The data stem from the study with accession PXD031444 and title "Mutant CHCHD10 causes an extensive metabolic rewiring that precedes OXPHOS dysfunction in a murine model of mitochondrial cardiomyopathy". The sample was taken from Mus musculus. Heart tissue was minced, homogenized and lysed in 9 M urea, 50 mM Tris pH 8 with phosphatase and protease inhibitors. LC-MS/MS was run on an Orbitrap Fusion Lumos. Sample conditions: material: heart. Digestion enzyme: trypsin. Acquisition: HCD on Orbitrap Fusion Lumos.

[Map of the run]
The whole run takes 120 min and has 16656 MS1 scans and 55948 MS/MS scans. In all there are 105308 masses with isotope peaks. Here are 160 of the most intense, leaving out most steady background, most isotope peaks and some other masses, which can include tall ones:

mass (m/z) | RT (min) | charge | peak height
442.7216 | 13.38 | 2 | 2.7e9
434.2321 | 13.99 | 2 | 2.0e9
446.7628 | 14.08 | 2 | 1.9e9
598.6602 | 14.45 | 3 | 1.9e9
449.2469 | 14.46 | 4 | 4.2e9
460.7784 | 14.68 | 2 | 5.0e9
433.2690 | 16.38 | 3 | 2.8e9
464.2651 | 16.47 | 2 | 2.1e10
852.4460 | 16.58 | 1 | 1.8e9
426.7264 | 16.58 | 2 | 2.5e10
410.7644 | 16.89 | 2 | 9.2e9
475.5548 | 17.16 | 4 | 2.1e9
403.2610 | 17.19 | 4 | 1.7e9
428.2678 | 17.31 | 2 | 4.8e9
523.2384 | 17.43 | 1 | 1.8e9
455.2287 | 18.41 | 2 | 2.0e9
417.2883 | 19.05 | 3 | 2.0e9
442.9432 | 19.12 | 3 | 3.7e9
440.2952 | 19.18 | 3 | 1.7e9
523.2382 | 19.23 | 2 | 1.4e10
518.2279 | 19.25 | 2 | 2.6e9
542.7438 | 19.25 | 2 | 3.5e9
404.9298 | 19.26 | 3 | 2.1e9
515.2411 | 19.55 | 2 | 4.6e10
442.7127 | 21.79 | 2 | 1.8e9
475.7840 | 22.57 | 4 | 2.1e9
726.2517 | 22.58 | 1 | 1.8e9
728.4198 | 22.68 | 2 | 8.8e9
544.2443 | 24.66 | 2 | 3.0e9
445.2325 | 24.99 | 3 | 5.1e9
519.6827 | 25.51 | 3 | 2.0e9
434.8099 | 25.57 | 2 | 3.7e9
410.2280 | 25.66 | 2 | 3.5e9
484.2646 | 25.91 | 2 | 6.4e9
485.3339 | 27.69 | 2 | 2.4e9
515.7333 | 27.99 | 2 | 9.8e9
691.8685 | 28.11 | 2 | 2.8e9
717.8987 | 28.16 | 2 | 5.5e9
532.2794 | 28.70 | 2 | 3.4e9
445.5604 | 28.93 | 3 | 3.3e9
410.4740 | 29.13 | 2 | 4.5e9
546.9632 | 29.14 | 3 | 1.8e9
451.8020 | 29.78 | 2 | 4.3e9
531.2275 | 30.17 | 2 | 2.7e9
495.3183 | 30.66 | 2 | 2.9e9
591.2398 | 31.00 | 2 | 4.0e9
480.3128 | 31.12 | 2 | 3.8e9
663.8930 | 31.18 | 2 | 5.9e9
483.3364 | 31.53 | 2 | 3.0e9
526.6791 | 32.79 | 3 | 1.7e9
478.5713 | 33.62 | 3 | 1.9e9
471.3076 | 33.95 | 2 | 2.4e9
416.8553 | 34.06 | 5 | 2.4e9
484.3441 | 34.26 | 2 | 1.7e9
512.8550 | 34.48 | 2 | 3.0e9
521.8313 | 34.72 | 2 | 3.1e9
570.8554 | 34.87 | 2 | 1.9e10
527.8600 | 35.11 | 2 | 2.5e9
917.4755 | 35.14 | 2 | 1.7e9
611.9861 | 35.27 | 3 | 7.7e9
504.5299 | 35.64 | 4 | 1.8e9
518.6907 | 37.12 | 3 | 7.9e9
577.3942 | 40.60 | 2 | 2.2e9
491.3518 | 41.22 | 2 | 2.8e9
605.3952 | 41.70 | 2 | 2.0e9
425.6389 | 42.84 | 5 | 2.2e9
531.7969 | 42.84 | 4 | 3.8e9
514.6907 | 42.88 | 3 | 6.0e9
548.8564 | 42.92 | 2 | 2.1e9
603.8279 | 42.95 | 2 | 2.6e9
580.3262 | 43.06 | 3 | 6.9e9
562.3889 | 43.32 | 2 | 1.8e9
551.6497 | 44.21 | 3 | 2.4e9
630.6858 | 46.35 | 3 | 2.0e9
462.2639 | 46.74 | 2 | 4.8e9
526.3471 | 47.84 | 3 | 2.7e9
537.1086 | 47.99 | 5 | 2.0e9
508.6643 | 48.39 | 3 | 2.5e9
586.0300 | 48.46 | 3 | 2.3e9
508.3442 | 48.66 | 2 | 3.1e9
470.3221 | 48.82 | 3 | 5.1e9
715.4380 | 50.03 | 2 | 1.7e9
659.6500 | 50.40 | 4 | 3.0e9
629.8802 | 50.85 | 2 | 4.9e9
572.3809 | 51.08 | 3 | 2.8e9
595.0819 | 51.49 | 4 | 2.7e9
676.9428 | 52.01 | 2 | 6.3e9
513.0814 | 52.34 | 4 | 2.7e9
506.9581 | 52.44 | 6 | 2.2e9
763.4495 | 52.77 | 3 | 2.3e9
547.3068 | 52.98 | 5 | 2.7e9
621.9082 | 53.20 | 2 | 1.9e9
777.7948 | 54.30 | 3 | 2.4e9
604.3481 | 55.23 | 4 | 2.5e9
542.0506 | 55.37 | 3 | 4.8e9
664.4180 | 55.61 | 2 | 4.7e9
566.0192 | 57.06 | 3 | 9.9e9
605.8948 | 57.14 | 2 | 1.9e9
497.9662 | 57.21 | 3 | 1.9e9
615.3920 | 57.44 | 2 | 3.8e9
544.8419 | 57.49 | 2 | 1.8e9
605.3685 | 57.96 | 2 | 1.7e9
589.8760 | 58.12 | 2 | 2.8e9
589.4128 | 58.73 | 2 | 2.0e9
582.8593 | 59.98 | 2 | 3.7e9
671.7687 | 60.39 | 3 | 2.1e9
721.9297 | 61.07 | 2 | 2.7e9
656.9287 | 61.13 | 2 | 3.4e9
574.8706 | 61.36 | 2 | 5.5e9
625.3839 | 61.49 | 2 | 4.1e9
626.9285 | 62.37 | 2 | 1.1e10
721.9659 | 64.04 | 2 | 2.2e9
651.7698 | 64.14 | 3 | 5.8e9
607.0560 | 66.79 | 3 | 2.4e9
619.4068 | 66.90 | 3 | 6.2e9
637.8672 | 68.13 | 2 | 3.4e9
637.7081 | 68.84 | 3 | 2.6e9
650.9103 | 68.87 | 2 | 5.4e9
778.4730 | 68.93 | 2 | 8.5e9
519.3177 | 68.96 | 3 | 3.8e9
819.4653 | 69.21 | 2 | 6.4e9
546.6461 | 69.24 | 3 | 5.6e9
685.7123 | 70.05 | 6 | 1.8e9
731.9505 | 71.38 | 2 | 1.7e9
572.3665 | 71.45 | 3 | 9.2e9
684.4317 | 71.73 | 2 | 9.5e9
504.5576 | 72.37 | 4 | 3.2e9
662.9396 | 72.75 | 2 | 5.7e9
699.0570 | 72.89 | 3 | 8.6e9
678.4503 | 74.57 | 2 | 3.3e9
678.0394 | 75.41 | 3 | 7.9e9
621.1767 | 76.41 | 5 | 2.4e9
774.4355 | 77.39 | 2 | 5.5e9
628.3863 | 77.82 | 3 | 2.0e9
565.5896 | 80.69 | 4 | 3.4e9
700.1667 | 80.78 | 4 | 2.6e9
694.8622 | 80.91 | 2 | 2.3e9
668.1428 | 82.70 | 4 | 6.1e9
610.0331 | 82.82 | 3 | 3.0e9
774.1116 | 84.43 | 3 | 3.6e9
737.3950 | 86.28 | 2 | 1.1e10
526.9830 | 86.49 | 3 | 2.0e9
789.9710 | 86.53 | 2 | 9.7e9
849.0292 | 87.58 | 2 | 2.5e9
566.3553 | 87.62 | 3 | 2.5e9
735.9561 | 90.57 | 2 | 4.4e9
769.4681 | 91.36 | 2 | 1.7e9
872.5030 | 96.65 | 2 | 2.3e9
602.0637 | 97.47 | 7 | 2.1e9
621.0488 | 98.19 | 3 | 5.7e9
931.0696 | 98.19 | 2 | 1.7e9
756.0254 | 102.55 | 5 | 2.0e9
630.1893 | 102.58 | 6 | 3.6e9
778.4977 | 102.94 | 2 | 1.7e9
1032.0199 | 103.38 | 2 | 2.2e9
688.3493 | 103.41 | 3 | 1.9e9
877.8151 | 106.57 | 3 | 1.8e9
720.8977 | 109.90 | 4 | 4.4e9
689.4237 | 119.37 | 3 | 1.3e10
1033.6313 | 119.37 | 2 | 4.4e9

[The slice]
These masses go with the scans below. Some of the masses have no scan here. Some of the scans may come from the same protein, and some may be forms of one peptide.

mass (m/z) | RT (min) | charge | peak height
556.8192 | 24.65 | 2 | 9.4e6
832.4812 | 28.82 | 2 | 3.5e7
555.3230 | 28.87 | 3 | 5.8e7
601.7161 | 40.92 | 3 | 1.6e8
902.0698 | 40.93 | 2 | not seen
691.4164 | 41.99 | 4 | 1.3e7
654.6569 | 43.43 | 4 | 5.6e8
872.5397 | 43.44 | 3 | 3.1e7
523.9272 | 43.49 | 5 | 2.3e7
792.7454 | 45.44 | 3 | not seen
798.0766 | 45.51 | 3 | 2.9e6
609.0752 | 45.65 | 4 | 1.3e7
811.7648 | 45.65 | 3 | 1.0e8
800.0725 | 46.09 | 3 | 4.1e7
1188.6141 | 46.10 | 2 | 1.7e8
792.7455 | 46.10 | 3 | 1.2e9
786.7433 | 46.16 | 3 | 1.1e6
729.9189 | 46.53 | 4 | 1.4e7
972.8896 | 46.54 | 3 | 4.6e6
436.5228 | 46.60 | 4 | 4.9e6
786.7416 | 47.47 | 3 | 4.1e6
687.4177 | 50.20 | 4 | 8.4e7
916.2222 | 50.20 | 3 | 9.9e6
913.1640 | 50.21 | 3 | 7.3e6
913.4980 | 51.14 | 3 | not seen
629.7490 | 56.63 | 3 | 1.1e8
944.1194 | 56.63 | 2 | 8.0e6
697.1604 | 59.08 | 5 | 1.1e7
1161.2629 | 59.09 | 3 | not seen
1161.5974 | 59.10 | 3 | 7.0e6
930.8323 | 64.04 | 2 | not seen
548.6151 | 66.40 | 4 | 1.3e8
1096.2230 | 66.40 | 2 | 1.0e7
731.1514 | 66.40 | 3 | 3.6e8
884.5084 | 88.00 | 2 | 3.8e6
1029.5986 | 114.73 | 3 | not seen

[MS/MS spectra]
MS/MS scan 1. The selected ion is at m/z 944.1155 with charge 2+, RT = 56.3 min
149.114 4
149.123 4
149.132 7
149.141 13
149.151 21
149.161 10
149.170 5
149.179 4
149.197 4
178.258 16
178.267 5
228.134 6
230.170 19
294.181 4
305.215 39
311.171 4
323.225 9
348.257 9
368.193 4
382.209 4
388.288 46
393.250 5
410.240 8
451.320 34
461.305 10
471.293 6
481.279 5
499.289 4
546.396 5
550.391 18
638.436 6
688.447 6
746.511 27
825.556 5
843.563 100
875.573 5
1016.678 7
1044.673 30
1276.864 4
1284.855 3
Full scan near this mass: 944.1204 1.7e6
Interpretation: VAGASLLK[TMTpro]PPVVK[TMTpro]
Conf.: high
Protein: Myosin-binding protein C, cardiac-type (Mybpc3, O70468)
Annotated peaks: 451.320: y1, 550.391: y2, 746.511: y4, 843.563: y5, 638.436: y6(2+), 228.134: b3, 499.289: b6, 1044.673: b8, 368.193: b5-H2O, 481.279: b6-H2O, 471.293: a6, 1016.678: a8, 294.181: int(PPV), 393.250: int(PPVV), 546.396: int(LK[TMTpro]), 305.215: intact tag

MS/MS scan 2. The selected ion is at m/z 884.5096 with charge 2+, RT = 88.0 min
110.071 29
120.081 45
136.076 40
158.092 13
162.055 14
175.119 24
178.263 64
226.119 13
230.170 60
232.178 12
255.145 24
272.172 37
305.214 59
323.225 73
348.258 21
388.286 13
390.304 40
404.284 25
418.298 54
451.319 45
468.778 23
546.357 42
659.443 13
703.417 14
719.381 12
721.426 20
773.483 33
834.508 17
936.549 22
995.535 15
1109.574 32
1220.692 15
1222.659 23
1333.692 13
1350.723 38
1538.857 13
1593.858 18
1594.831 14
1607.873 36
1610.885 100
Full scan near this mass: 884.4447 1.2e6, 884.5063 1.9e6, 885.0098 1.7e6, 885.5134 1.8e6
Interpretation: [TMTpro]-LQLNYLGNYIPR
Conf.: high
Protein: Procollagen-lysine,2-oxoglutarate 5-dioxygenase 1 (Plod1, Q9R0E2)
Annotated peaks: 175.119: y1, 272.172: y2, 719.381: y6, 995.535: y8, 1109.574: y9, 1222.659: y10, 1350.723: y11, 418.298: b1, 546.357: b2, 659.443: b3, 773.483: b4, 936.549: b5, 1220.692: b8, 158.092: y1-NH3, 255.145: y2-NH3, 1333.692: y11-NH3, 390.304: a1, 136.076: Y immonium, 305.214: intact tag

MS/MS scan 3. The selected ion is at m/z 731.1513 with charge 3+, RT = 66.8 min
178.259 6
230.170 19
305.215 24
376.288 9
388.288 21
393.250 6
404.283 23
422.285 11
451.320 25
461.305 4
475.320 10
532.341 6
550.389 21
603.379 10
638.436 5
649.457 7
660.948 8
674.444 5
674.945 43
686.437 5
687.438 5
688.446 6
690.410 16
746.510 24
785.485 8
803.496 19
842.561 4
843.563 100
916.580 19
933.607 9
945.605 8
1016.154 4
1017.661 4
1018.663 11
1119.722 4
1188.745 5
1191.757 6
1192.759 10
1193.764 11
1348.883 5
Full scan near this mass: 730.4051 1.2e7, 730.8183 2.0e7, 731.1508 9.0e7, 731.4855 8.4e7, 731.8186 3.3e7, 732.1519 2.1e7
Compared with scan 1, this peptide measures about 304.22 Da heavier. Recurring here: scan 1's y1, y2, y4, y5 and y6(2+). Moved by the same mass: scan 1's b3 to 532.341, b6 to 803.496, b8 to 1348.883.
Interpretation: [TMTpro]-VAGASLLK[TMTpro]PPVVK[TMTpro]
Conf.: high
Protein: Myosin-binding protein C, cardiac-type (Mybpc3, O70468)
Annotated peaks: 451.320: y1, 550.389: y2, 649.457: y3, 746.510: y4, 843.563: y5, 422.285: y5(2+), 638.436: y6(2+), 404.283: b1, 475.320: b2, 532.341: b3, 603.379: b4, 690.410: b5, 803.496: b6, 916.580: b7, 1348.883: b8, 674.945: b8(2+), 785.485: b6-H2O, 376.288: a1, 393.250: int(PPVV), 305.215: intact tag

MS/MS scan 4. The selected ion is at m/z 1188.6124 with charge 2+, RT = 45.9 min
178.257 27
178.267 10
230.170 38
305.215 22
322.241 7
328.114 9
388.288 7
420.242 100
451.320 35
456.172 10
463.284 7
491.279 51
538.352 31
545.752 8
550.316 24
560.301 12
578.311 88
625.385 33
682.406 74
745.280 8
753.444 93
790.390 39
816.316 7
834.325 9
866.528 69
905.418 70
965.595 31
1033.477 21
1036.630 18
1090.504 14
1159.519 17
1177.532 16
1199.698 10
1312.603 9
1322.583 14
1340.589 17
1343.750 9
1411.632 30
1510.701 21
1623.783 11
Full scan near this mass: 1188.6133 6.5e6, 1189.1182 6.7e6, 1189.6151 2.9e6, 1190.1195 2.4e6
Interpretation: [TMTpro]-DASPDDQGSYAVIAGSSK[TMTpro]
Conf.: high
Protein: Myosin-binding protein C, cardiac-type (Mybpc3, O70468)
Annotated peaks: 451.320: y1, 538.352: y2, 625.385: y3, 682.406: y4, 753.444: y5, 866.528: y6, 965.595: y7, 1036.630: y8, 1199.698: y9, 1343.750: y11, 420.242: b1, 491.279: b2, 578.311: b3, 790.390: b5, 905.418: b6, 1033.477: b7, 1090.504: b8, 1177.532: b9, 1340.589: b10, 1411.632: b11, 1510.701: b12, 1623.783: b13, 560.301: b3-H2O, 1159.519: b9-H2O, 1322.583: b10-H2O, 463.284: a2, 550.316: a3, 1312.603: a10, 328.114: int(PDD), 456.172: int(PDDQ), 305.215: intact tag

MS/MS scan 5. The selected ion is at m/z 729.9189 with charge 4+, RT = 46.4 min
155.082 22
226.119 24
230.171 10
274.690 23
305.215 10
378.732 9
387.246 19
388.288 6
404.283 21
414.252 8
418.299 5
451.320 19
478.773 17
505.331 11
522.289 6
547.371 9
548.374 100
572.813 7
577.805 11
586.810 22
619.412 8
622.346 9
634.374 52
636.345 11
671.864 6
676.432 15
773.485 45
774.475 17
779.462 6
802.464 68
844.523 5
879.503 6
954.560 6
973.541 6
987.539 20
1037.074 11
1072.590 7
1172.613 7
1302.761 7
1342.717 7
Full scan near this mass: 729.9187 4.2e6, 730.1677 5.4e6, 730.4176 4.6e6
Interpretation: [TMTpro]-VTEPAPPEK[TMTpro]AESEVAPGAPK[TMTpro]
Conf.: high
Protein: a variant or close relative of Myosin-binding protein C, cardiac-type (Mybpc3, O70468)
Annotated peaks: 451.320: y1, 548.374: y2, 274.690: y2(2+), 619.412: y3, 676.432: y4, 773.485: y5, 387.246: y5(2+), 844.523: y6, 404.283: b1, 505.331: b2, 634.374: b3, 802.464: b5, 779.462: b9(2+), 879.503: b11(2+), 987.539: b13(2+), 1037.074: b14(2+), 1072.590: b15(2+), 378.732: y5-NH3(2+), 414.252: y6-NH3(2+), 636.345: y10-NH3(2+), 1342.717: y11-NH3, 671.864: y11-NH3(2+), 774.475: a5, 155.082: int(PG), 226.119: int(APG), 305.215: intact tag

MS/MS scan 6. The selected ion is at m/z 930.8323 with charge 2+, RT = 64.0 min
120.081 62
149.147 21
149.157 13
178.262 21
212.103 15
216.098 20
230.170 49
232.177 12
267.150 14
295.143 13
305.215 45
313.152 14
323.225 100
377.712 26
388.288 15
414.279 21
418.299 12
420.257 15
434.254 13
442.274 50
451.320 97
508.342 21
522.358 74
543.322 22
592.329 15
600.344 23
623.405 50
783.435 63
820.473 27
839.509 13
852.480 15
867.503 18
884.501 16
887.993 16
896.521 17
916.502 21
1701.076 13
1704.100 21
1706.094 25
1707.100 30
Interpretation: unknown

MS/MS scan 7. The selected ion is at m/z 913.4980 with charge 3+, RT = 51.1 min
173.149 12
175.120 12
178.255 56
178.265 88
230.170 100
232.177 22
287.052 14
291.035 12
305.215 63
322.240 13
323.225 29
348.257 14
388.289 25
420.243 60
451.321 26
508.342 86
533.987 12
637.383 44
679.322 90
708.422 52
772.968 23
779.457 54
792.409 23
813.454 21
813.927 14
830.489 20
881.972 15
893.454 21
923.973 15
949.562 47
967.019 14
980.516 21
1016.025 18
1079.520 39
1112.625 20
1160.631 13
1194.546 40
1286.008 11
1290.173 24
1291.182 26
Interpretation: [TMTpro]-DGSDITAN[Deamidated]DK[TMTpro]YGLAAEGK[TMTpro]
Conf.: high
Protein: Myosin-binding protein C, cardiac-type (Mybpc3, O70468)
Annotated peaks: 451.321: y1, 508.342: y2, 637.383: y3, 708.422: y4, 779.457: y5, 949.562: y7, 1112.625: y8, 772.968: y9(2+), 830.489: y10(2+), 420.243: b1, 679.322: b4, 792.409: b5, 893.454: b6, 1079.520: b8, 1194.546: b9, 813.927: b10(2+), 923.973: b12(2+), 980.516: b13(2+), 1016.025: b14(2+), 305.215: intact tag

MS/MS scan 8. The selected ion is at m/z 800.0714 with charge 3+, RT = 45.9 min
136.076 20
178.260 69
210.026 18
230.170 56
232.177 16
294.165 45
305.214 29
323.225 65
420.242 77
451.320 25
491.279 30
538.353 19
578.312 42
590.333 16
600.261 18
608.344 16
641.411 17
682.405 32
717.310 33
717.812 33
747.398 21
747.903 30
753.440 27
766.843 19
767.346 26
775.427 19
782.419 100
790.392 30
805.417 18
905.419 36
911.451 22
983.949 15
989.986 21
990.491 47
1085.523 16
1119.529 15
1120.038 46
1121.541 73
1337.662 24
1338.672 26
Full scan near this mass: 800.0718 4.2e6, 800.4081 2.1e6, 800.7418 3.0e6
Interpretation: unidentified

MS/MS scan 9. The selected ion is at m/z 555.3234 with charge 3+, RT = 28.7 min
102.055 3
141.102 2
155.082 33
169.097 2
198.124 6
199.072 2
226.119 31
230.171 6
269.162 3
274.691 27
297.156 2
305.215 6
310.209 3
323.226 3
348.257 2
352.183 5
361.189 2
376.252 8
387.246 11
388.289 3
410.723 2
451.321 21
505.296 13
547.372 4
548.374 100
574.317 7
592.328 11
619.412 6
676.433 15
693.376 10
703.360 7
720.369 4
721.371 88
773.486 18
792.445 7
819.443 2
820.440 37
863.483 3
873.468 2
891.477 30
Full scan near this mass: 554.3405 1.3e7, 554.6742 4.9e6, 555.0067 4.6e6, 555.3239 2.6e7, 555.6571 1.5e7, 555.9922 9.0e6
Against scan 5, this peptide measures about 1252.70 Da lighter. Shared peaks include that scan's y1, y2, y2(2+), y3, y4, y5 and y5(2+).
Interpretation: [TMTpro]-AESEVAPGAPK[TMTpro]
Conf.: high
Protein: a variant or close relative of Myosin-binding protein C, cardiac-type (Mybpc3, O70468)
Annotated peaks: 451.321: y1, 548.374: y2, 274.691: y2(2+), 619.412: y3, 310.209: y3(2+), 676.433: y4, 773.486: y5, 387.246: y5(2+), 376.252: b1, 505.296: b2, 592.328: b3, 721.371: b4, 820.440: b5, 891.477: b6, 574.317: b3-H2O, 703.360: b4-H2O, 873.468: b6-H2O, 348.257: a1, 693.376: a4, 792.445: a5, 863.483: a6, 141.102: int(AP-CO), 155.082: int(PG), 169.097: int(AP), 226.119: int(APG), 297.156: int(APGA), 102.055: E immonium, 305.215: intact tag

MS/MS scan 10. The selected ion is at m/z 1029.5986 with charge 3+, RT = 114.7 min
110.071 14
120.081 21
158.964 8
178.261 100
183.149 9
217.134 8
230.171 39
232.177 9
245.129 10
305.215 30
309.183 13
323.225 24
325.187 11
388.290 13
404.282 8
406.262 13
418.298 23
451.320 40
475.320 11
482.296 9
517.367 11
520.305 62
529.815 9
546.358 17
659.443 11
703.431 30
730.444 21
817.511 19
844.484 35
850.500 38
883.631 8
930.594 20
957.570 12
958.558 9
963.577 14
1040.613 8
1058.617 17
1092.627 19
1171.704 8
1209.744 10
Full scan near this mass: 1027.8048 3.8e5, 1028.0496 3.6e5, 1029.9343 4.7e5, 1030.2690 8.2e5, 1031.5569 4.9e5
Interpretation: [TMTpro]-TNPLNITLPFSFIDYYK[TMTpro]K[TMTpro]
Conf.: high
Protein: Heat shock 70 kDa protein 12A (Hspa12a, Q8K0U4)
Annotated peaks: 451.320: y1, 883.631: y2, 1209.744: y4, 406.262: b1, 520.305: b2, 730.444: b4, 844.484: b5, 957.570: b6, 1058.617: b7, 1171.704: b8, 1040.613: b7-H2O, 325.187: int(NPL), 120.081: F immonium, 305.215: intact tag

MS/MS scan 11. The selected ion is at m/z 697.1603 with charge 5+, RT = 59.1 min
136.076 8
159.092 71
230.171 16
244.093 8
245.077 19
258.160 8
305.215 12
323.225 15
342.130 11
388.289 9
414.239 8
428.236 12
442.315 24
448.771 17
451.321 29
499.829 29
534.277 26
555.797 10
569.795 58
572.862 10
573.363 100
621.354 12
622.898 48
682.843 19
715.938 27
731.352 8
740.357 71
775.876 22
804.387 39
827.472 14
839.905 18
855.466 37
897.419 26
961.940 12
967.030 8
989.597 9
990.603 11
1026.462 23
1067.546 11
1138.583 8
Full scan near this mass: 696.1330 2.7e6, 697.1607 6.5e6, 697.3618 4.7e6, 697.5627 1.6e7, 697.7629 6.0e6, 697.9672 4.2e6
Interpretation: [TMTpro]-ASTGPHPDAPEDAGADEEWVFDK[TMTpro]K[TMTpro]
Conf.: high
Protein: a variant or close relative of Myosin-binding protein C, cardiac-type (Mybpc3, O70468)
Annotated peaks: 451.321: y1, 442.315: y2(2+), 499.829: y3(2+), 573.363: y4(2+), 622.898: y5(2+), 715.938: y6(2+), 621.354: b4, 855.466: b6, 428.236: b6(2+), 1067.546: b8, 534.277: b8(2+), 1138.583: b9, 569.795: b9(2+), 682.843: b11(2+), 740.357: b12(2+), 775.876: b13(2+), 804.387: b14(2+), 839.905: b15(2+), 897.419: b16(2+), 961.940: b17(2+), 1026.462: b18(2+), 731.352: b12-H2O(2+), 827.472: a6, 244.093: int(DAG), 245.077: int(ED), 342.130: int(PED), 159.092: W immonium, 305.215: intact tag

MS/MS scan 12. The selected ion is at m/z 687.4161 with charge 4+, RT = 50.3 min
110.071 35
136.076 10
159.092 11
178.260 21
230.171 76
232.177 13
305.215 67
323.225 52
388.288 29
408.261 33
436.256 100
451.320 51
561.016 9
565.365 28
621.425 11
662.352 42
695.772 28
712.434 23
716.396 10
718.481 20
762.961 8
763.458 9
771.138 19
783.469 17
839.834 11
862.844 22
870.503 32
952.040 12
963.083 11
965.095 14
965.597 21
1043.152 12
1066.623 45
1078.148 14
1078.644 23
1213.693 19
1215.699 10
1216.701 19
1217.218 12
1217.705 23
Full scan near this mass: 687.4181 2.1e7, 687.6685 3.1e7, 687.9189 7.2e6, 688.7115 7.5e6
Interpretation: [TMTpro]-MPEPGK[TMTpro]K[TMTpro]PVSAFNK[TMTpro]
Conf.: high
Protein: Myosin-binding protein C, cardiac-type (Mybpc3, O70468)
Annotated peaks: 451.320: y1, 565.365: y2, 712.434: y3, 783.469: y4, 870.503: y5, 1066.623: y7, 1043.152: y11(2+), 695.772: y11(3+), 771.138: y13(3+), 436.256: b1, 662.352: b3, 561.016: b7(3+), 408.261: a1, 305.215: intact tag

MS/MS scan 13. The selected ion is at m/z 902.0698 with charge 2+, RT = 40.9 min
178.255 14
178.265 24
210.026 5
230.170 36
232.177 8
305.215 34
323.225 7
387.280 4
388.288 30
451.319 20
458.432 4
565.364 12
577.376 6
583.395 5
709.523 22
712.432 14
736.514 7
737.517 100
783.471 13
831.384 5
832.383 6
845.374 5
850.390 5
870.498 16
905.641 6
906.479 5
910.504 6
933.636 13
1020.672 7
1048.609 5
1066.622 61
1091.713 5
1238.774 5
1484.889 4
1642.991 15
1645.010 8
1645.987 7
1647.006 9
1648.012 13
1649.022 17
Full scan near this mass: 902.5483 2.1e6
Against scan 12, the neutral mass is about 943.51 Da lighter. Shared peaks include that scan's y1, y2, y3, y4, y5 and y7.
Interpretation: [TMTpro]-K[TMTpro]PVSAFNK[TMTpro]
Conf.: high
Protein: Myosin-binding protein C, cardiac-type (Mybpc3, O70468)
Annotated peaks: 451.319: y1, 565.364: y2, 712.432: y3, 783.471: y4, 870.498: y5, 1066.622: y7, 737.517: b1, 933.636: b3, 1020.672: b4, 1091.713: b5, 1238.774: b6, 1048.609: y7-H2O, 709.523: a1, 905.641: a3, 305.215: intact tag

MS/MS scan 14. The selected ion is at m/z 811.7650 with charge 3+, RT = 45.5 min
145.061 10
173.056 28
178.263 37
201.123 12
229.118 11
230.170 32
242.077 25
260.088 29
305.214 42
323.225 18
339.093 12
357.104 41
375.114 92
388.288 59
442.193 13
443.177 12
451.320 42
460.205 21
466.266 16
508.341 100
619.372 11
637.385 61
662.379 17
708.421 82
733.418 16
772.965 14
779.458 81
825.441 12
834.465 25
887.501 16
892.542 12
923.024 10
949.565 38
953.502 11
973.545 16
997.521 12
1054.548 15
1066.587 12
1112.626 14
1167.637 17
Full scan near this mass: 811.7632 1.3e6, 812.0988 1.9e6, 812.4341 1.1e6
Compared with scan 7, this peptide measures about 305.20 Da lighter. Shared peaks include scan 7's y1, y2, y3, y4, y5, y7, y8 and y9(2+).
Interpretation: DGSDITANDK[TMTpro]YGLAAEGK[TMTpro]
Conf.: high
Protein: Myosin-binding protein C, cardiac-type (Mybpc3, O70468)
Annotated peaks: 451.320: y1, 508.341: y2, 637.385: y3, 708.421: y4, 779.458: y5, 892.542: y6, 949.565: y7, 1112.626: y8, 772.965: y9(2+), 887.501: y11(2+), 923.024: y12(2+), 973.545: y13(2+), 173.056: b2, 260.088: b3, 375.114: b4, 619.372: y3-H2O, 242.077: b3-H2O, 357.104: b4-H2O, 145.061: a2, 201.123: int(DI-CO), 229.118: int(DI), 662.379: int(NDK[TMTpro]), 733.418: int(ANDK[TMTpro]), 825.441: int(NDK[TMTpro]Y), 305.214: intact tag

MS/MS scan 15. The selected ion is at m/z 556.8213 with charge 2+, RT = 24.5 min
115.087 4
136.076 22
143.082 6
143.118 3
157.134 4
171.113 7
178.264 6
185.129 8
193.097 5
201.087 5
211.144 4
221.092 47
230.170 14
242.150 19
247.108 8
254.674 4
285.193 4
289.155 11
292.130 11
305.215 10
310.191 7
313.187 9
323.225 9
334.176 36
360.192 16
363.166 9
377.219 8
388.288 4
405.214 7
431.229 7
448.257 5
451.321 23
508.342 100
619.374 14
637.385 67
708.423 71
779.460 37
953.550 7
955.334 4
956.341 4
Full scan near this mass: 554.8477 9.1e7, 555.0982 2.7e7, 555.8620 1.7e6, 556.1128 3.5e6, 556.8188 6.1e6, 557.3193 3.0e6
Against scan 14, this peptide measures about 1320.65 Da lighter. Shared peaks include scan 14's y1, y2, y3, y4 and y5.
Interpretation: YGLAAEGK[TMTpro]
Conf.: high
Protein: Myosin-binding protein C, cardiac-type (Mybpc3, O70468)
Annotated peaks: 451.321: y1, 508.342: y2, 637.385: y3, 708.423: y4, 779.460: y5, 221.092: b2, 334.176: b3, 405.214: b4, 619.374: y3-H2O, 193.097: a2, 377.219: a4, 115.087: int(AA-CO), 143.082: int(AA), 143.118: int(GL-CO), 157.134: int(LA-CO), 171.113: int(GL), 185.129: int(LA), 201.087: int(AE), 242.150: int(GLA), 313.187: int(GLAA), 136.076: Y immonium, 305.215: intact tag

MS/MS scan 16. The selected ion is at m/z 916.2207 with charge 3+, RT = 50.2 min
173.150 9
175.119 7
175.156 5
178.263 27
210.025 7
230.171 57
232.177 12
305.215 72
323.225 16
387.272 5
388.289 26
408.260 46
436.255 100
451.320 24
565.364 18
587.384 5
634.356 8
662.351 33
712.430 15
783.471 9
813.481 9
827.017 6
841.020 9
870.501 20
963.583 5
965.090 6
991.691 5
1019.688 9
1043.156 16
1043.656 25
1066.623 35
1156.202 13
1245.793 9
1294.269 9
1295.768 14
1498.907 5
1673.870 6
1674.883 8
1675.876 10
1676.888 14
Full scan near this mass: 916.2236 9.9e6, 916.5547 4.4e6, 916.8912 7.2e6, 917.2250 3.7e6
The same neutral mass as scan 12, at another charge and at about the same time. The peaks in common include that scan's b3, y1, y2, y3, y4, y5, y7 and y11(2+).
Interpretation: [TMTpro]-MPEPGK[TMTpro]K[TMTpro]PVSAFNK[TMTpro]
Conf.: high
Protein: Myosin-binding protein C, cardiac-type (Mybpc3, O70468)
Annotated peaks: 451.320: y1, 565.364: y2, 712.430: y3, 783.471: y4, 870.501: y5, 1066.623: y7, 1043.156: y11(2+), 1156.202: y13(2+), 436.255: b1, 662.351: b3, 841.020: b7(2+), 408.260: a1, 634.356: a3, 587.384: int(PGK[TMTpro]), 813.481: int(PEPGK[TMTpro]), 1019.688: int(PGK[TMTpro]K[TMTpro]), 305.215: intact tag, 1043.656: y11(2+) 13C

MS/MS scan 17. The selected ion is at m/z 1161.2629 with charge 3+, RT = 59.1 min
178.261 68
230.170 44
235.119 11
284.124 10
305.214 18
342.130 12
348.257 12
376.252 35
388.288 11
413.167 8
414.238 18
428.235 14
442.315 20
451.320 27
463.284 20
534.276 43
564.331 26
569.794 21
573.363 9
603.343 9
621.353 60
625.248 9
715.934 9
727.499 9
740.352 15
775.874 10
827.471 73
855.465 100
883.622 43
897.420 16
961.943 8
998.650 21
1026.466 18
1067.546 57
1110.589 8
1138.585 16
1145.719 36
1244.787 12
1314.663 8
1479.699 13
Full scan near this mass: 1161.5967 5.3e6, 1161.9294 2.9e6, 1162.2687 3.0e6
Same neutral mass as scan 11, in a different charge state and at about the same time. Shared peaks include scan 11's b13(2+), b16(2+), b17(2+), b18(2+), y1, y2(2+), y4(2+) and y6(2+).
Interpretation: [TMTpro]-ASTGPHPDAPEDAGADEEWVFDK[TMTpro]K[TMTpro]
Conf.: high
Protein: a variant or close relative of Myosin-binding protein C, cardiac-type (Mybpc3, O70468)
Annotated peaks: 451.320: y1, 883.622: y2, 442.315: y2(2+), 998.650: y3, 1145.719: y4, 573.363: y4(2+), 1244.787: y5, 715.934: y6(2+), 376.252: b1, 463.284: b2, 564.331: b3, 621.353: b4, 855.465: b6, 428.235: b6(2+), 1067.546: b8, 534.276: b8(2+), 1138.585: b9, 569.794: b9(2+), 1479.699: b12, 740.352: b12(2+), 775.874: b13(2+), 897.420: b16(2+), 961.943: b17(2+), 1026.466: b18(2+), 603.343: b4-H2O, 348.257: a1, 827.471: a6, 1110.589: a9, 235.119: int(PH), 284.124: int(PDA), 342.130: int(PED), 413.167: int(DAPE), 625.248: int(PDAPED), 305.214: intact tag

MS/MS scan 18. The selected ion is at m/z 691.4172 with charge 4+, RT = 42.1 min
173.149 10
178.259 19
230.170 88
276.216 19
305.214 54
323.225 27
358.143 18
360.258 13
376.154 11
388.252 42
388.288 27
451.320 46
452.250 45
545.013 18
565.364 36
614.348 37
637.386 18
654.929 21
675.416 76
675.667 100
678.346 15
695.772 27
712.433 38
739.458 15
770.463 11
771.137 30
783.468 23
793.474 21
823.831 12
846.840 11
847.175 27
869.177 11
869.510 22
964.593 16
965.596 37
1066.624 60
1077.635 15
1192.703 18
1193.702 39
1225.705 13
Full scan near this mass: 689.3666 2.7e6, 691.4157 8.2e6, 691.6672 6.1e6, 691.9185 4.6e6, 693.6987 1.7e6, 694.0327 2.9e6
Compared with scan 16, the neutral mass is about 16.00 Da heavier. Recurring here: scan 16's y1, y2, y3, y4 and y7. Shifted by that mass: scan 16's b1 to 452.250, b3 to 678.346.
Interpretation: [TMTpro]-M[Oxidation]PEPGK[TMTpro]K[TMTpro]PVSAFNK[TMTpro]
Conf.: high
Protein: Myosin-binding protein C, cardiac-type (Mybpc3, O70468)
Annotated peaks: 451.320: y1, 565.364: y2, 712.433: y3, 783.468: y4, 1066.624: y7, 695.772: y11(3+), 771.137: y13(3+), 452.250: b1, 678.346: b3, 614.348: b3-CH4SO, 675.416: precursor-CH4SO(4+), 305.214: intact tag, 675.667: precursor-CH4SO(4+) 13C

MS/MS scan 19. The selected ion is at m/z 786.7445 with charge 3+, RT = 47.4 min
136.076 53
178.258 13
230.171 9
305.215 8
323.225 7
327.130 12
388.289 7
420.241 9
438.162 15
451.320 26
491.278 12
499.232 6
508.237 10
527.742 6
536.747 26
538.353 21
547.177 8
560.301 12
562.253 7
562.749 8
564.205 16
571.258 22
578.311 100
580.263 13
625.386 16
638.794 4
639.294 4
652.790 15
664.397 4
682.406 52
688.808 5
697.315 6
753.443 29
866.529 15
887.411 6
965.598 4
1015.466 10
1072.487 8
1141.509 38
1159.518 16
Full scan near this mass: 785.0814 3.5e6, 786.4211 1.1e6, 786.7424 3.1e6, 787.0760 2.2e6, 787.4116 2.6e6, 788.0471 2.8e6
Interpretation: [TMTpro]-DASPD[Dehydrated]DQGSYAVIAGSSK[TMTpro]
Conf.: low
Alternatives: [TMTpro]-DASPDD[Dehydrated]QGSYAVIAGSSK[TMTpro] - low
Protein: Myosin-binding protein C, cardiac-type (Mybpc3, O70468)
Annotated peaks, taking the likeliest candidate: 451.320: y1, 538.353: y2, 625.386: y3, 682.406: y4, 753.443: y5, 866.529: y6, 965.598: y7, 420.241: b1, 491.278: b2, 578.311: b3, 887.411: b6, 1015.466: b7, 1072.487: b8, 1159.518: b9, 664.397: y4-H2O, 560.301: b3-H2O, 1141.509: b9-H2O, 438.162: int(PD[Dehydrated]DQ), 136.076: Y immonium, 305.215: intact tag

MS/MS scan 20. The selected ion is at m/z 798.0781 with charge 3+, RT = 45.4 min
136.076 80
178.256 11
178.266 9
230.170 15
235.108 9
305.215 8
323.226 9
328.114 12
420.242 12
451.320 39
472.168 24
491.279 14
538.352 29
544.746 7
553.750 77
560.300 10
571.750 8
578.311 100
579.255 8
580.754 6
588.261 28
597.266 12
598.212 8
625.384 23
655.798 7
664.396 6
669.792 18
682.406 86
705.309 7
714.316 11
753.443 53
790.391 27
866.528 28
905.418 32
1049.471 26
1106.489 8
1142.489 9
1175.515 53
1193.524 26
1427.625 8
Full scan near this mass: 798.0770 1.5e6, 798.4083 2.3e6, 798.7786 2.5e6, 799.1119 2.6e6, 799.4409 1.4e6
Interpretation: unidentified

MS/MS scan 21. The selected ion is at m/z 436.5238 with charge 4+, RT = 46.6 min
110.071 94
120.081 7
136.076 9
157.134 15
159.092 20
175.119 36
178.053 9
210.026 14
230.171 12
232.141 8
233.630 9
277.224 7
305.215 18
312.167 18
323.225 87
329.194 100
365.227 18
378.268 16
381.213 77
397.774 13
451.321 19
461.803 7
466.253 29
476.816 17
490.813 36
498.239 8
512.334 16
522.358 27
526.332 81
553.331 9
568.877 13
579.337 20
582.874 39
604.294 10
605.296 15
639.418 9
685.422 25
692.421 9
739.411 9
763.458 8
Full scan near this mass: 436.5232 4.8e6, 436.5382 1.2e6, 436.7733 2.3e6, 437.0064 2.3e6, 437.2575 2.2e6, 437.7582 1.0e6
Interpretation: [TMTpro]-K[TMTpro]GWALLHPGR
Conf.: high
Protein: Procollagen-lysine,2-oxoglutarate 5-dioxygenase 1 (Plod1, Q9R0E2) (or a close relative)
Annotated peaks: 175.119: y1, 232.141: y2, 329.194: y3, 466.253: y4, 233.630: y4(2+), 579.337: y5, 692.421: y6, 763.458: y7, 397.774: b2(2+), 490.813: b3(2+), 526.332: b4(2+), 582.874: b5(2+), 639.418: b6(2+), 312.167: y3-NH3, 110.071: H immonium, 159.092: W immonium, 305.215: intact tag

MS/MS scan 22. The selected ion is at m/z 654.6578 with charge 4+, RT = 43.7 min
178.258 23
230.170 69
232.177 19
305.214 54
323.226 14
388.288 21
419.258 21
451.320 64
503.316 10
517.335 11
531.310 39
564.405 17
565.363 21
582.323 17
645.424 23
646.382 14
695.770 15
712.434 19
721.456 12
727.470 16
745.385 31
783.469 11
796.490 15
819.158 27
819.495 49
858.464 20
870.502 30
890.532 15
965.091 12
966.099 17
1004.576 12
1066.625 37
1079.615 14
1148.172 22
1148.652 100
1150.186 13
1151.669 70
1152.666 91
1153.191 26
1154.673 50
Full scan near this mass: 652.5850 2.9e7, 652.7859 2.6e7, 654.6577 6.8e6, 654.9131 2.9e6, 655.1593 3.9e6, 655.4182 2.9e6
Compared with scan 12, this peptide measures about 131.03 Da lighter. Recurring here: that scan's y1, y2, y3, y4, y5, y7 and y11(3+). Moved by the same mass, divided by the ion's charge: scan 12's b3 to 531.310 (b2 here), b7(3+) to 517.335 (b6(3+) here).
Interpretation: [TMTpro]-PEPGK[TMTpro]K[TMTpro]PVSAFNK[TMTpro]
Conf.: high
Protein: Myosin-binding protein C, cardiac-type (Mybpc3, O70468)
Annotated peaks: 451.320: y1, 565.363: y2, 712.434: y3, 783.469: y4, 870.502: y5, 1066.625: y7, 695.770: y11(3+), 531.310: b2, 517.335: b6(3+), 503.316: a2, 305.214: intact tag

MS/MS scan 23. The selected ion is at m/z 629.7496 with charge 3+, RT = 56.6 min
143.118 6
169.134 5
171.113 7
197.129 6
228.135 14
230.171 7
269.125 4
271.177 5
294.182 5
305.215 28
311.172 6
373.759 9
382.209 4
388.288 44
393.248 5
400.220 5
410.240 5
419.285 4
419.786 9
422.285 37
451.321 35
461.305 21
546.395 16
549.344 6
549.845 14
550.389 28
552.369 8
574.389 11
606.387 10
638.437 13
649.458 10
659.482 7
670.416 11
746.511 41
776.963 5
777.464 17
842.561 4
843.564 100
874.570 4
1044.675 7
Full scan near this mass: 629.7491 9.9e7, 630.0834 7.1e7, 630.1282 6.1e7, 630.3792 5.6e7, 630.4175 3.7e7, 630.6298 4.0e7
The same neutral mass as scan 1, in a different charge state and at about the same time. Recurring here: scan 1's b3, b8, y1, y2, y4, y5 and y6(2+).
Interpretation: VAGASLLK[TMTpro]PPVVK[TMTpro]
Conf.: high
Protein: Myosin-binding protein C, cardiac-type (Mybpc3, O70468)
Annotated peaks: 451.321: y1, 550.389: y2, 649.458: y3, 746.511: y4, 373.759: y4(2+), 843.564: y5, 422.285: y5(2+), 638.437: y6(2+), 171.113: b2, 228.135: b3, 1044.675: b8, 143.118: a2, 169.134: int(PV-CO), 197.129: int(PV), 294.182: int(PPV), 393.248: int(PPVV), 546.395: int(LK[TMTpro]), 659.482: int(LLK[TMTpro]), 305.215: intact tag

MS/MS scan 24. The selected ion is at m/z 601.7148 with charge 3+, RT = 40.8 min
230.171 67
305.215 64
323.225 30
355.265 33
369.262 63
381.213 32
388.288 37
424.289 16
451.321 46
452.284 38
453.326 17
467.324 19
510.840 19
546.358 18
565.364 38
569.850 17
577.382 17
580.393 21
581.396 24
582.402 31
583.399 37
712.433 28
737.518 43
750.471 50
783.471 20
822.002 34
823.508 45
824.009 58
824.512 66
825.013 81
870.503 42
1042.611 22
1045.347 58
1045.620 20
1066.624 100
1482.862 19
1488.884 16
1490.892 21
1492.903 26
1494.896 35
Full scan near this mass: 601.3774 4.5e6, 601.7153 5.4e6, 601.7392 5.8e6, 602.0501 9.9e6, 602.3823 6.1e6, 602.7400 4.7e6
The same neutral mass as scan 13, at another charge and at about the same time. Recurring here: scan 13's b1, y1, y2, y3, y4, y5 and y7.
Interpretation: [TMTpro]-K[TMTpro]PVSAFNK[TMTpro]
Conf.: high
Protein: Myosin-binding protein C, cardiac-type (Mybpc3, O70468)
Annotated peaks: 451.321: y1, 565.364: y2, 712.433: y3, 783.471: y4, 870.503: y5, 1066.624: y7, 737.518: b1, 369.262: b1(2+), 467.324: b3(2+), 510.840: b4(2+), 546.358: b5(2+), 305.215: intact tag

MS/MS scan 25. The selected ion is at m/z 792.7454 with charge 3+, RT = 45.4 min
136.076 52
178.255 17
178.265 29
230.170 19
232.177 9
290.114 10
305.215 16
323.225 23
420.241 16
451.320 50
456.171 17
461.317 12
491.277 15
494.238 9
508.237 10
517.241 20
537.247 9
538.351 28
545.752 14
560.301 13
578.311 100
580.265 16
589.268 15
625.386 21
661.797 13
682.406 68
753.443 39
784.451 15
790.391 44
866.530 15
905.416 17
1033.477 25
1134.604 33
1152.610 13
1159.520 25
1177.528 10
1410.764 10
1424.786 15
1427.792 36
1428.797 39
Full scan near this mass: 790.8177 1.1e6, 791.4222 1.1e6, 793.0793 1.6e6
The same neutral mass as scan 4, in a different charge state and at about the same time. Recurring here: scan 4's b7, b9, y1, y2, y3, y4, y5 and y6.
Interpretation: [TMTpro]-DASPDDQGSYAVIAGSSK[TMTpro]
Conf.: high
Protein: Myosin-binding protein C, cardiac-type (Mybpc3, O70468)
Annotated peaks: 451.320: y1, 538.351: y2, 625.386: y3, 682.406: y4, 753.443: y5, 866.530: y6, 420.241: b1, 491.277: b2, 578.311: b3, 790.391: b5, 905.416: b6, 1033.477: b7, 1177.528: b9, 560.301: b3-H2O, 1159.520: b9-H2O, 456.171: int(PDDQ), 136.076: Y immonium, 305.215: intact tag

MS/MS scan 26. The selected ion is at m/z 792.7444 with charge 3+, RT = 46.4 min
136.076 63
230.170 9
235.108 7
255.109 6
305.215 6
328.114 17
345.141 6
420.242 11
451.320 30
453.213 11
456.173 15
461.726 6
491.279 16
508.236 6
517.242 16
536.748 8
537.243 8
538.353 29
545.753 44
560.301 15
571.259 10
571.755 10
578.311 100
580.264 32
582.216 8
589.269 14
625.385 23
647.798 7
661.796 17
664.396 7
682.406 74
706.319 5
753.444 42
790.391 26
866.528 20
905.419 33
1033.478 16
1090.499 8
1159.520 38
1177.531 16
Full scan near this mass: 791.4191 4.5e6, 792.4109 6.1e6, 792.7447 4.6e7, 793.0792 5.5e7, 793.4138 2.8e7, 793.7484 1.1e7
The same neutral mass as scan 4, in a different charge state and at about the same time. Shared peaks include scan 4's b8, b9, y1, y2, y3, y4, y5 and y6.
Interpretation: [TMTpro]-DASPDDQGSYAVIAGSSK[TMTpro]
Conf.: high
Protein: Myosin-binding protein C, cardiac-type (Mybpc3, O70468)
Annotated peaks: 451.320: y1, 538.353: y2, 625.385: y3, 682.406: y4, 753.444: y5, 866.528: y6, 420.242: b1, 491.279: b2, 578.311: b3, 790.391: b5, 905.419: b6, 1033.478: b7, 1090.499: b8, 1177.531: b9, 664.396: y4-H2O, 560.301: b3-H2O, 1159.520: b9-H2O, 235.108: int(YA), 328.114: int(PDD), 456.173: int(PDDQ), 136.076: Y immonium, 305.215: intact tag

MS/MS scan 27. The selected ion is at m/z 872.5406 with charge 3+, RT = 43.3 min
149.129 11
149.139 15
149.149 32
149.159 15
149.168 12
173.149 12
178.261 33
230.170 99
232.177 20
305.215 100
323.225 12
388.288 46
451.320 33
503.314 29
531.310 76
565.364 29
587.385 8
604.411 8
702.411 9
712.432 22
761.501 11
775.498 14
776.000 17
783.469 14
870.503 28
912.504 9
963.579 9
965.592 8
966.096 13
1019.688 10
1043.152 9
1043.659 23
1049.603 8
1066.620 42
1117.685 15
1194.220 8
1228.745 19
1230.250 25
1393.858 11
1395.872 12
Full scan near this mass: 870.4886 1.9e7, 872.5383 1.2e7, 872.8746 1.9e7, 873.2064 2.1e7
The same neutral mass as scan 22, in a different charge state and at about the same time. Shared peaks include that scan's b2, y1, y2, y3, y4, y5 and y7.
Interpretation: [TMTpro]-PEPGK[TMTpro]K[TMTpro]PVSAFNK[TMTpro]
Conf.: high
Protein: Myosin-binding protein C, cardiac-type (Mybpc3, O70468)
Annotated peaks: 451.320: y1, 565.364: y2, 712.432: y3, 783.469: y4, 870.503: y5, 1066.620: y7, 1043.152: y11(2+), 531.310: b2, 1117.685: b5, 775.498: b6(2+), 1049.603: y7-NH3, 503.314: a2, 587.385: int(PGK[TMTpro]), 1019.688: int(PGK[TMTpro]K[TMTpro]), 305.215: intact tag, 776.000: b6(2+) 13C

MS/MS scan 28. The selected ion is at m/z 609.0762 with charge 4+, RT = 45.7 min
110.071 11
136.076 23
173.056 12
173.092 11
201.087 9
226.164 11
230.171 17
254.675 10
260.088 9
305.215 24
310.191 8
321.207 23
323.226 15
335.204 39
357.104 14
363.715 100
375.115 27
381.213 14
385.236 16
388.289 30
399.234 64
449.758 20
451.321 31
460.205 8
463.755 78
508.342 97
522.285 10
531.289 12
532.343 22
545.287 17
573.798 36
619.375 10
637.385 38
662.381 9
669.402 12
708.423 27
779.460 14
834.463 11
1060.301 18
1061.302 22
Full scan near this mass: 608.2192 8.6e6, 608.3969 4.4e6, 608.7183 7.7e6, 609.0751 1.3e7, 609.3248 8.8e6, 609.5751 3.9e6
Same neutral mass as scan 14, at another charge and at about the same time. Shared peaks include scan 14's b2, b3, b4, y1, y2, y3, y4 and y5.
Interpretation: DGSDITANDK[TMTpro]YGLAAEGK[TMTpro]
Conf.: fairly high
Protein: Myosin-binding protein C, cardiac-type (Mybpc3, O70468)
Annotated peaks: 451.321: y1, 226.164: y1(2+), 508.342: y2, 254.675: y2(2+), 637.385: y3, 708.423: y4, 779.460: y5, 173.056: b2, 260.088: b3, 375.115: b4, 619.375: y3-H2O, 310.191: y3-H2O(2+), 357.104: b4-H2O, 662.381: int(NDK[TMTpro]), 136.076: Y immonium, 305.215: intact tag

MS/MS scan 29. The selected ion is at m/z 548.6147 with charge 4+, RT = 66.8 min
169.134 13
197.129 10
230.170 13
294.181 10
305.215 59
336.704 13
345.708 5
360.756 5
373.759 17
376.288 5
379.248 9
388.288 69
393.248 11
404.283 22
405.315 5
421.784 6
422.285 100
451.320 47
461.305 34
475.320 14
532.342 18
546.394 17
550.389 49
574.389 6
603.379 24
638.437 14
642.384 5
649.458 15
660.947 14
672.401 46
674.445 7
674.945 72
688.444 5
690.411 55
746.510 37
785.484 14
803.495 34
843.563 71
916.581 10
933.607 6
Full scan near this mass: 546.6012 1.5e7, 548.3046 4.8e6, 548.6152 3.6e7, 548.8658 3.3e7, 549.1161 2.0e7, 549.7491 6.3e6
The same neutral mass as scan 3, in a different charge state and at about the same time. Recurring here: scan 3's b8(2+), y1, y2, y3, y4, y5, y5(2+) and y6(2+).
Interpretation: [TMTpro]-VAGASLLK[TMTpro]PPVVK[TMTpro]
Conf.: high
Protein: Myosin-binding protein C, cardiac-type (Mybpc3, O70468)
Annotated peaks: 451.320: y1, 550.389: y2, 649.458: y3, 746.510: y4, 373.759: y4(2+), 843.563: y5, 422.285: y5(2+), 638.437: y6(2+), 404.283: b1, 475.320: b2, 532.342: b3, 603.379: b4, 690.411: b5, 803.495: b6, 916.581: b7, 674.945: b8(2+), 672.401: b5-H2O, 785.484: b6-H2O, 376.288: a1, 169.134: int(PV-CO), 197.129: int(PV), 294.181: int(PPV), 393.248: int(PPVV), 546.394: int(LK[TMTpro]), 305.215: intact tag

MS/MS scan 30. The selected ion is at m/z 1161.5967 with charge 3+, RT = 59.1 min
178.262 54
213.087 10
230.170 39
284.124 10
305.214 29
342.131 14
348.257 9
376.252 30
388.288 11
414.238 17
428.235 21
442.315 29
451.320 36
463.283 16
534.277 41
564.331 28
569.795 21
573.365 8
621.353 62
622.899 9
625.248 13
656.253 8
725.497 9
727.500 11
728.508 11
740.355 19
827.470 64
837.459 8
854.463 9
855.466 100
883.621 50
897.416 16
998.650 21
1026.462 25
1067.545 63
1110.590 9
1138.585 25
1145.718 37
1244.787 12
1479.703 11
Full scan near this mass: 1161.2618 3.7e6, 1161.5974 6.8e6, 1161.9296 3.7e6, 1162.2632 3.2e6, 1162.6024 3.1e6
Interpretation: [TMTpro]-ASTGPHPDAPEDAGADEEWVFDK[TMTpro]K[TMTpro] isolated at M+1
Conf.: high
Protein: a variant or close relative of Myosin-binding protein C, cardiac-type (Mybpc3, O70468)
Annotated peaks: 451.320: y1, 883.621: y2, 442.315: y2(2+), 998.650: y3, 1145.718: y4, 573.365: y4(2+), 1244.787: y5, 622.899: y5(2+), 376.252: b1, 463.283: b2, 564.331: b3, 621.353: b4, 855.466: b6, 428.235: b6(2+), 1067.545: b8, 534.277: b8(2+), 1138.585: b9, 569.795: b9(2+), 1479.703: b12, 740.355: b12(2+), 897.416: b16(2+), 1026.462: b18(2+), 837.459: b6-H2O, 348.257: a1, 827.470: a6, 1110.590: a9, 213.087: int(PD), 284.124: int(PDA), 342.131: int(PED), 625.248: int(PDAPED), 305.214: intact tag

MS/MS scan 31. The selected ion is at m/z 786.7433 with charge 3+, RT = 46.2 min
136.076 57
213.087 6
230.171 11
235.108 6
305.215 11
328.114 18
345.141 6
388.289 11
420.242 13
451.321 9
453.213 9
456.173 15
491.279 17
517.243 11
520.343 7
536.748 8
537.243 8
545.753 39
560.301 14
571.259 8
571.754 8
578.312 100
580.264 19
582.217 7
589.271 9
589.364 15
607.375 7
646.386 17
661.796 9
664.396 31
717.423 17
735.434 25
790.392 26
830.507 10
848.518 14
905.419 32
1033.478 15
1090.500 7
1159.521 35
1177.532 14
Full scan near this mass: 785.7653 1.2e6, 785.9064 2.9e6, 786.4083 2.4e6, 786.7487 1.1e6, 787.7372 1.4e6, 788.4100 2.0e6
Against scan 4, the neutral mass is about 18.00 Da lighter. Recurring here: scan 4's b2, b3, b5, b6, b7, b8, b9 and y1. Moved by the same mass: that scan's y2 to 520.343, y3 to 607.375, y4 to 664.396, y5 to 735.434, y6 to 848.518.
Interpretation: [TMTpro]-DASPDDQGSYAVIAGSS[Dehydrated]K[TMTpro]
Conf.: medium
Alternatives: [TMTpro]-DASPDDQGSYAVIAGS[Dehydrated]SK[TMTpro] - very low
Protein: Myosin-binding protein C, cardiac-type (Mybpc3, O70468)
Annotated peaks, taking the likeliest candidate: 451.321: y1, 520.343: y2, 607.375: y3, 664.396: y4, 735.434: y5, 848.518: y6, 420.242: b1, 491.279: b2, 578.312: b3, 790.392: b5, 905.419: b6, 1033.478: b7, 1090.500: b8, 1177.532: b9, 589.364: y3-H2O, 646.386: y4-H2O, 717.423: y5-H2O, 830.507: y6-H2O, 560.301: b3-H2O, 1159.521: b9-H2O, 213.087: int(PD), 235.108: int(YA), 328.114: int(PDD), 456.173: int(PDDQ), 136.076: Y immonium, 305.215: intact tag

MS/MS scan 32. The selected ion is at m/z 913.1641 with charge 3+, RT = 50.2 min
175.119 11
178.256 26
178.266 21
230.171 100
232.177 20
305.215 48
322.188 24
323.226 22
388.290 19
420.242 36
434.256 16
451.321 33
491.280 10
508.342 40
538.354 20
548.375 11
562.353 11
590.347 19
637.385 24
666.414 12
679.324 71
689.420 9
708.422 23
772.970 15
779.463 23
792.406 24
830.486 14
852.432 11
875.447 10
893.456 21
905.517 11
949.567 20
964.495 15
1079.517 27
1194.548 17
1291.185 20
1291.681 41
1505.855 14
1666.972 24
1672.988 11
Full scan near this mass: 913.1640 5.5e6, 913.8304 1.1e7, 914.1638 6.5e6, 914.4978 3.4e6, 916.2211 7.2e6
Against scan 28, the neutral mass is about 304.19 Da heavier. The peaks in common include scan 28's y1, y2, y3, y4 and y5. Shifted by that mass: that scan's b4 to 679.324.
Interpretation: [TMTpro]-DGSDITANDK[TMTpro]YGLAAEGK[TMTpro]
Conf.: high
Protein: Myosin-binding protein C, cardiac-type (Mybpc3, O70468)
Annotated peaks: 451.321: y1, 508.342: y2, 637.385: y3, 708.422: y4, 779.463: y5, 949.567: y7, 772.970: y9(2+), 830.486: y10(2+), 420.242: b1, 679.324: b4, 792.406: b5, 893.456: b6, 964.495: b7, 875.447: b6-H2O, 305.215: intact tag

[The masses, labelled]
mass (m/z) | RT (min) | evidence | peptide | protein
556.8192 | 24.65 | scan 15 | YGLAAEGK[TMTpro] | Mybpc3
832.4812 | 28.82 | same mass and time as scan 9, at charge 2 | [TMTpro]-AESEVAPGAPK[TMTpro] | a variant or close relative of Mybpc3
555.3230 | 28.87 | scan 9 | [TMTpro]-AESEVAPGAPK[TMTpro] | a variant or close relative of Mybpc3
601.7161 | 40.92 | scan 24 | [TMTpro]-K[TMTpro]PVSAFNK[TMTpro] | Mybpc3
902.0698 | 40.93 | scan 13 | [TMTpro]-K[TMTpro]PVSAFNK[TMTpro] | Mybpc3
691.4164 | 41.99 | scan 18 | [TMTpro]-M[Oxidation]PEPGK[TMTpro]K[TMTpro]PVSAFNK[TMTpro] | Mybpc3
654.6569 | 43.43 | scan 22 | [TMTpro]-PEPGK[TMTpro]K[TMTpro]PVSAFNK[TMTpro] | Mybpc3
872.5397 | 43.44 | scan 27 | [TMTpro]-PEPGK[TMTpro]K[TMTpro]PVSAFNK[TMTpro] | Mybpc3
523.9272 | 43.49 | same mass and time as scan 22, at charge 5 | [TMTpro]-PEPGK[TMTpro]K[TMTpro]PVSAFNK[TMTpro] | Mybpc3
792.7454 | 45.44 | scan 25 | [TMTpro]-DASPDDQGSYAVIAGSSK[TMTpro] | Mybpc3
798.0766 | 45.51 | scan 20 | unknown | -
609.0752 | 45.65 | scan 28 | DGSDITANDK[TMTpro]YGLAAEGK[TMTpro] | Mybpc3
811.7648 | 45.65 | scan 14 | DGSDITANDK[TMTpro]YGLAAEGK[TMTpro] | Mybpc3
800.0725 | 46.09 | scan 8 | unknown | -
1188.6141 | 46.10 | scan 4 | [TMTpro]-DASPDDQGSYAVIAGSSK[TMTpro] | Mybpc3
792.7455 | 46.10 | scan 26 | [TMTpro]-DASPDDQGSYAVIAGSSK[TMTpro] | Mybpc3
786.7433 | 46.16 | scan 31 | [TMTpro]-DASPDDQGSYAVIAGSS[Dehydrated]K[TMTpro] (site uncertain) | Mybpc3
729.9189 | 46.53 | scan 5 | [TMTpro]-VTEPAPPEK[TMTpro]AESEVAPGAPK[TMTpro] | a variant or close relative of Mybpc3
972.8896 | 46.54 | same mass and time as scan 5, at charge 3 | [TMTpro]-VTEPAPPEK[TMTpro]AESEVAPGAPK[TMTpro] | a variant or close relative of Mybpc3
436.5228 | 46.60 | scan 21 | [TMTpro]-K[TMTpro]GWALLHPGR | Plod1 (or a close relative)
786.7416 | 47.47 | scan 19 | [TMTpro]-DASPD[Dehydrated]DQGSYAVIAGSSK[TMTpro] (site uncertain) | Mybpc3
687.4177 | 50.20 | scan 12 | [TMTpro]-MPEPGK[TMTpro]K[TMTpro]PVSAFNK[TMTpro] | Mybpc3
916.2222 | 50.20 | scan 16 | [TMTpro]-MPEPGK[TMTpro]K[TMTpro]PVSAFNK[TMTpro] | Mybpc3
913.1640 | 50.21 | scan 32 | [TMTpro]-DGSDITANDK[TMTpro]YGLAAEGK[TMTpro] | Mybpc3
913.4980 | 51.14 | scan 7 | [TMTpro]-DGSDITAN[Deamidated]DK[TMTpro]YGLAAEGK[TMTpro] | Mybpc3
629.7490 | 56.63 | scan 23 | VAGASLLK[TMTpro]PPVVK[TMTpro] | Mybpc3
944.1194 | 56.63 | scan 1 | VAGASLLK[TMTpro]PPVVK[TMTpro] | Mybpc3
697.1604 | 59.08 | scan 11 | [TMTpro]-ASTGPHPDAPEDAGADEEWVFDK[TMTpro]K[TMTpro] | a variant or close relative of Mybpc3
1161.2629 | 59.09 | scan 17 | [TMTpro]-ASTGPHPDAPEDAGADEEWVFDK[TMTpro]K[TMTpro] | a variant or close relative of Mybpc3
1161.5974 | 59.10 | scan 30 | [TMTpro]-ASTGPHPDAPEDAGADEEWVFDK[TMTpro]K[TMTpro] isolated at M+1 | a variant or close relative of Mybpc3
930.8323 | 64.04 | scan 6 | unknown | -
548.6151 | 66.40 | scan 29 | [TMTpro]-VAGASLLK[TMTpro]PPVVK[TMTpro] | Mybpc3
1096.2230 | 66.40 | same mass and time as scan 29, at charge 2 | [TMTpro]-VAGASLLK[TMTpro]PPVVK[TMTpro] | Mybpc3
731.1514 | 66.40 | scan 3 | [TMTpro]-VAGASLLK[TMTpro]PPVVK[TMTpro] | Mybpc3
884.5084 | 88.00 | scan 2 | [TMTpro]-LQLNYLGNYIPR | Plod1
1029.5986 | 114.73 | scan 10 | [TMTpro]-TNPLNITLPFSFIDYYK[TMTpro]K[TMTpro] | Hspa12a

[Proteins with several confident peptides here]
- Scans 1, 3, 4, 5, 7, 9, 11, 12, 13, 14, 15, 16, 17, 18, 19, 22, 23, 24, 25, 26, 27, 28, 29, 30, 31 and 32: 10 peptides of Myosin-binding protein C, cardiac-type (Mybpc3, O70468) or of its close relatives.
- Scans 2 and 21: 2 peptides of Procollagen-lysine,2-oxoglutarate 5-dioxygenase 1 (Plod1, Q9R0E2). These scans cover residues 249-260 and 695-704 of its 728 residues. 1 of the peptides could also come from a close relative.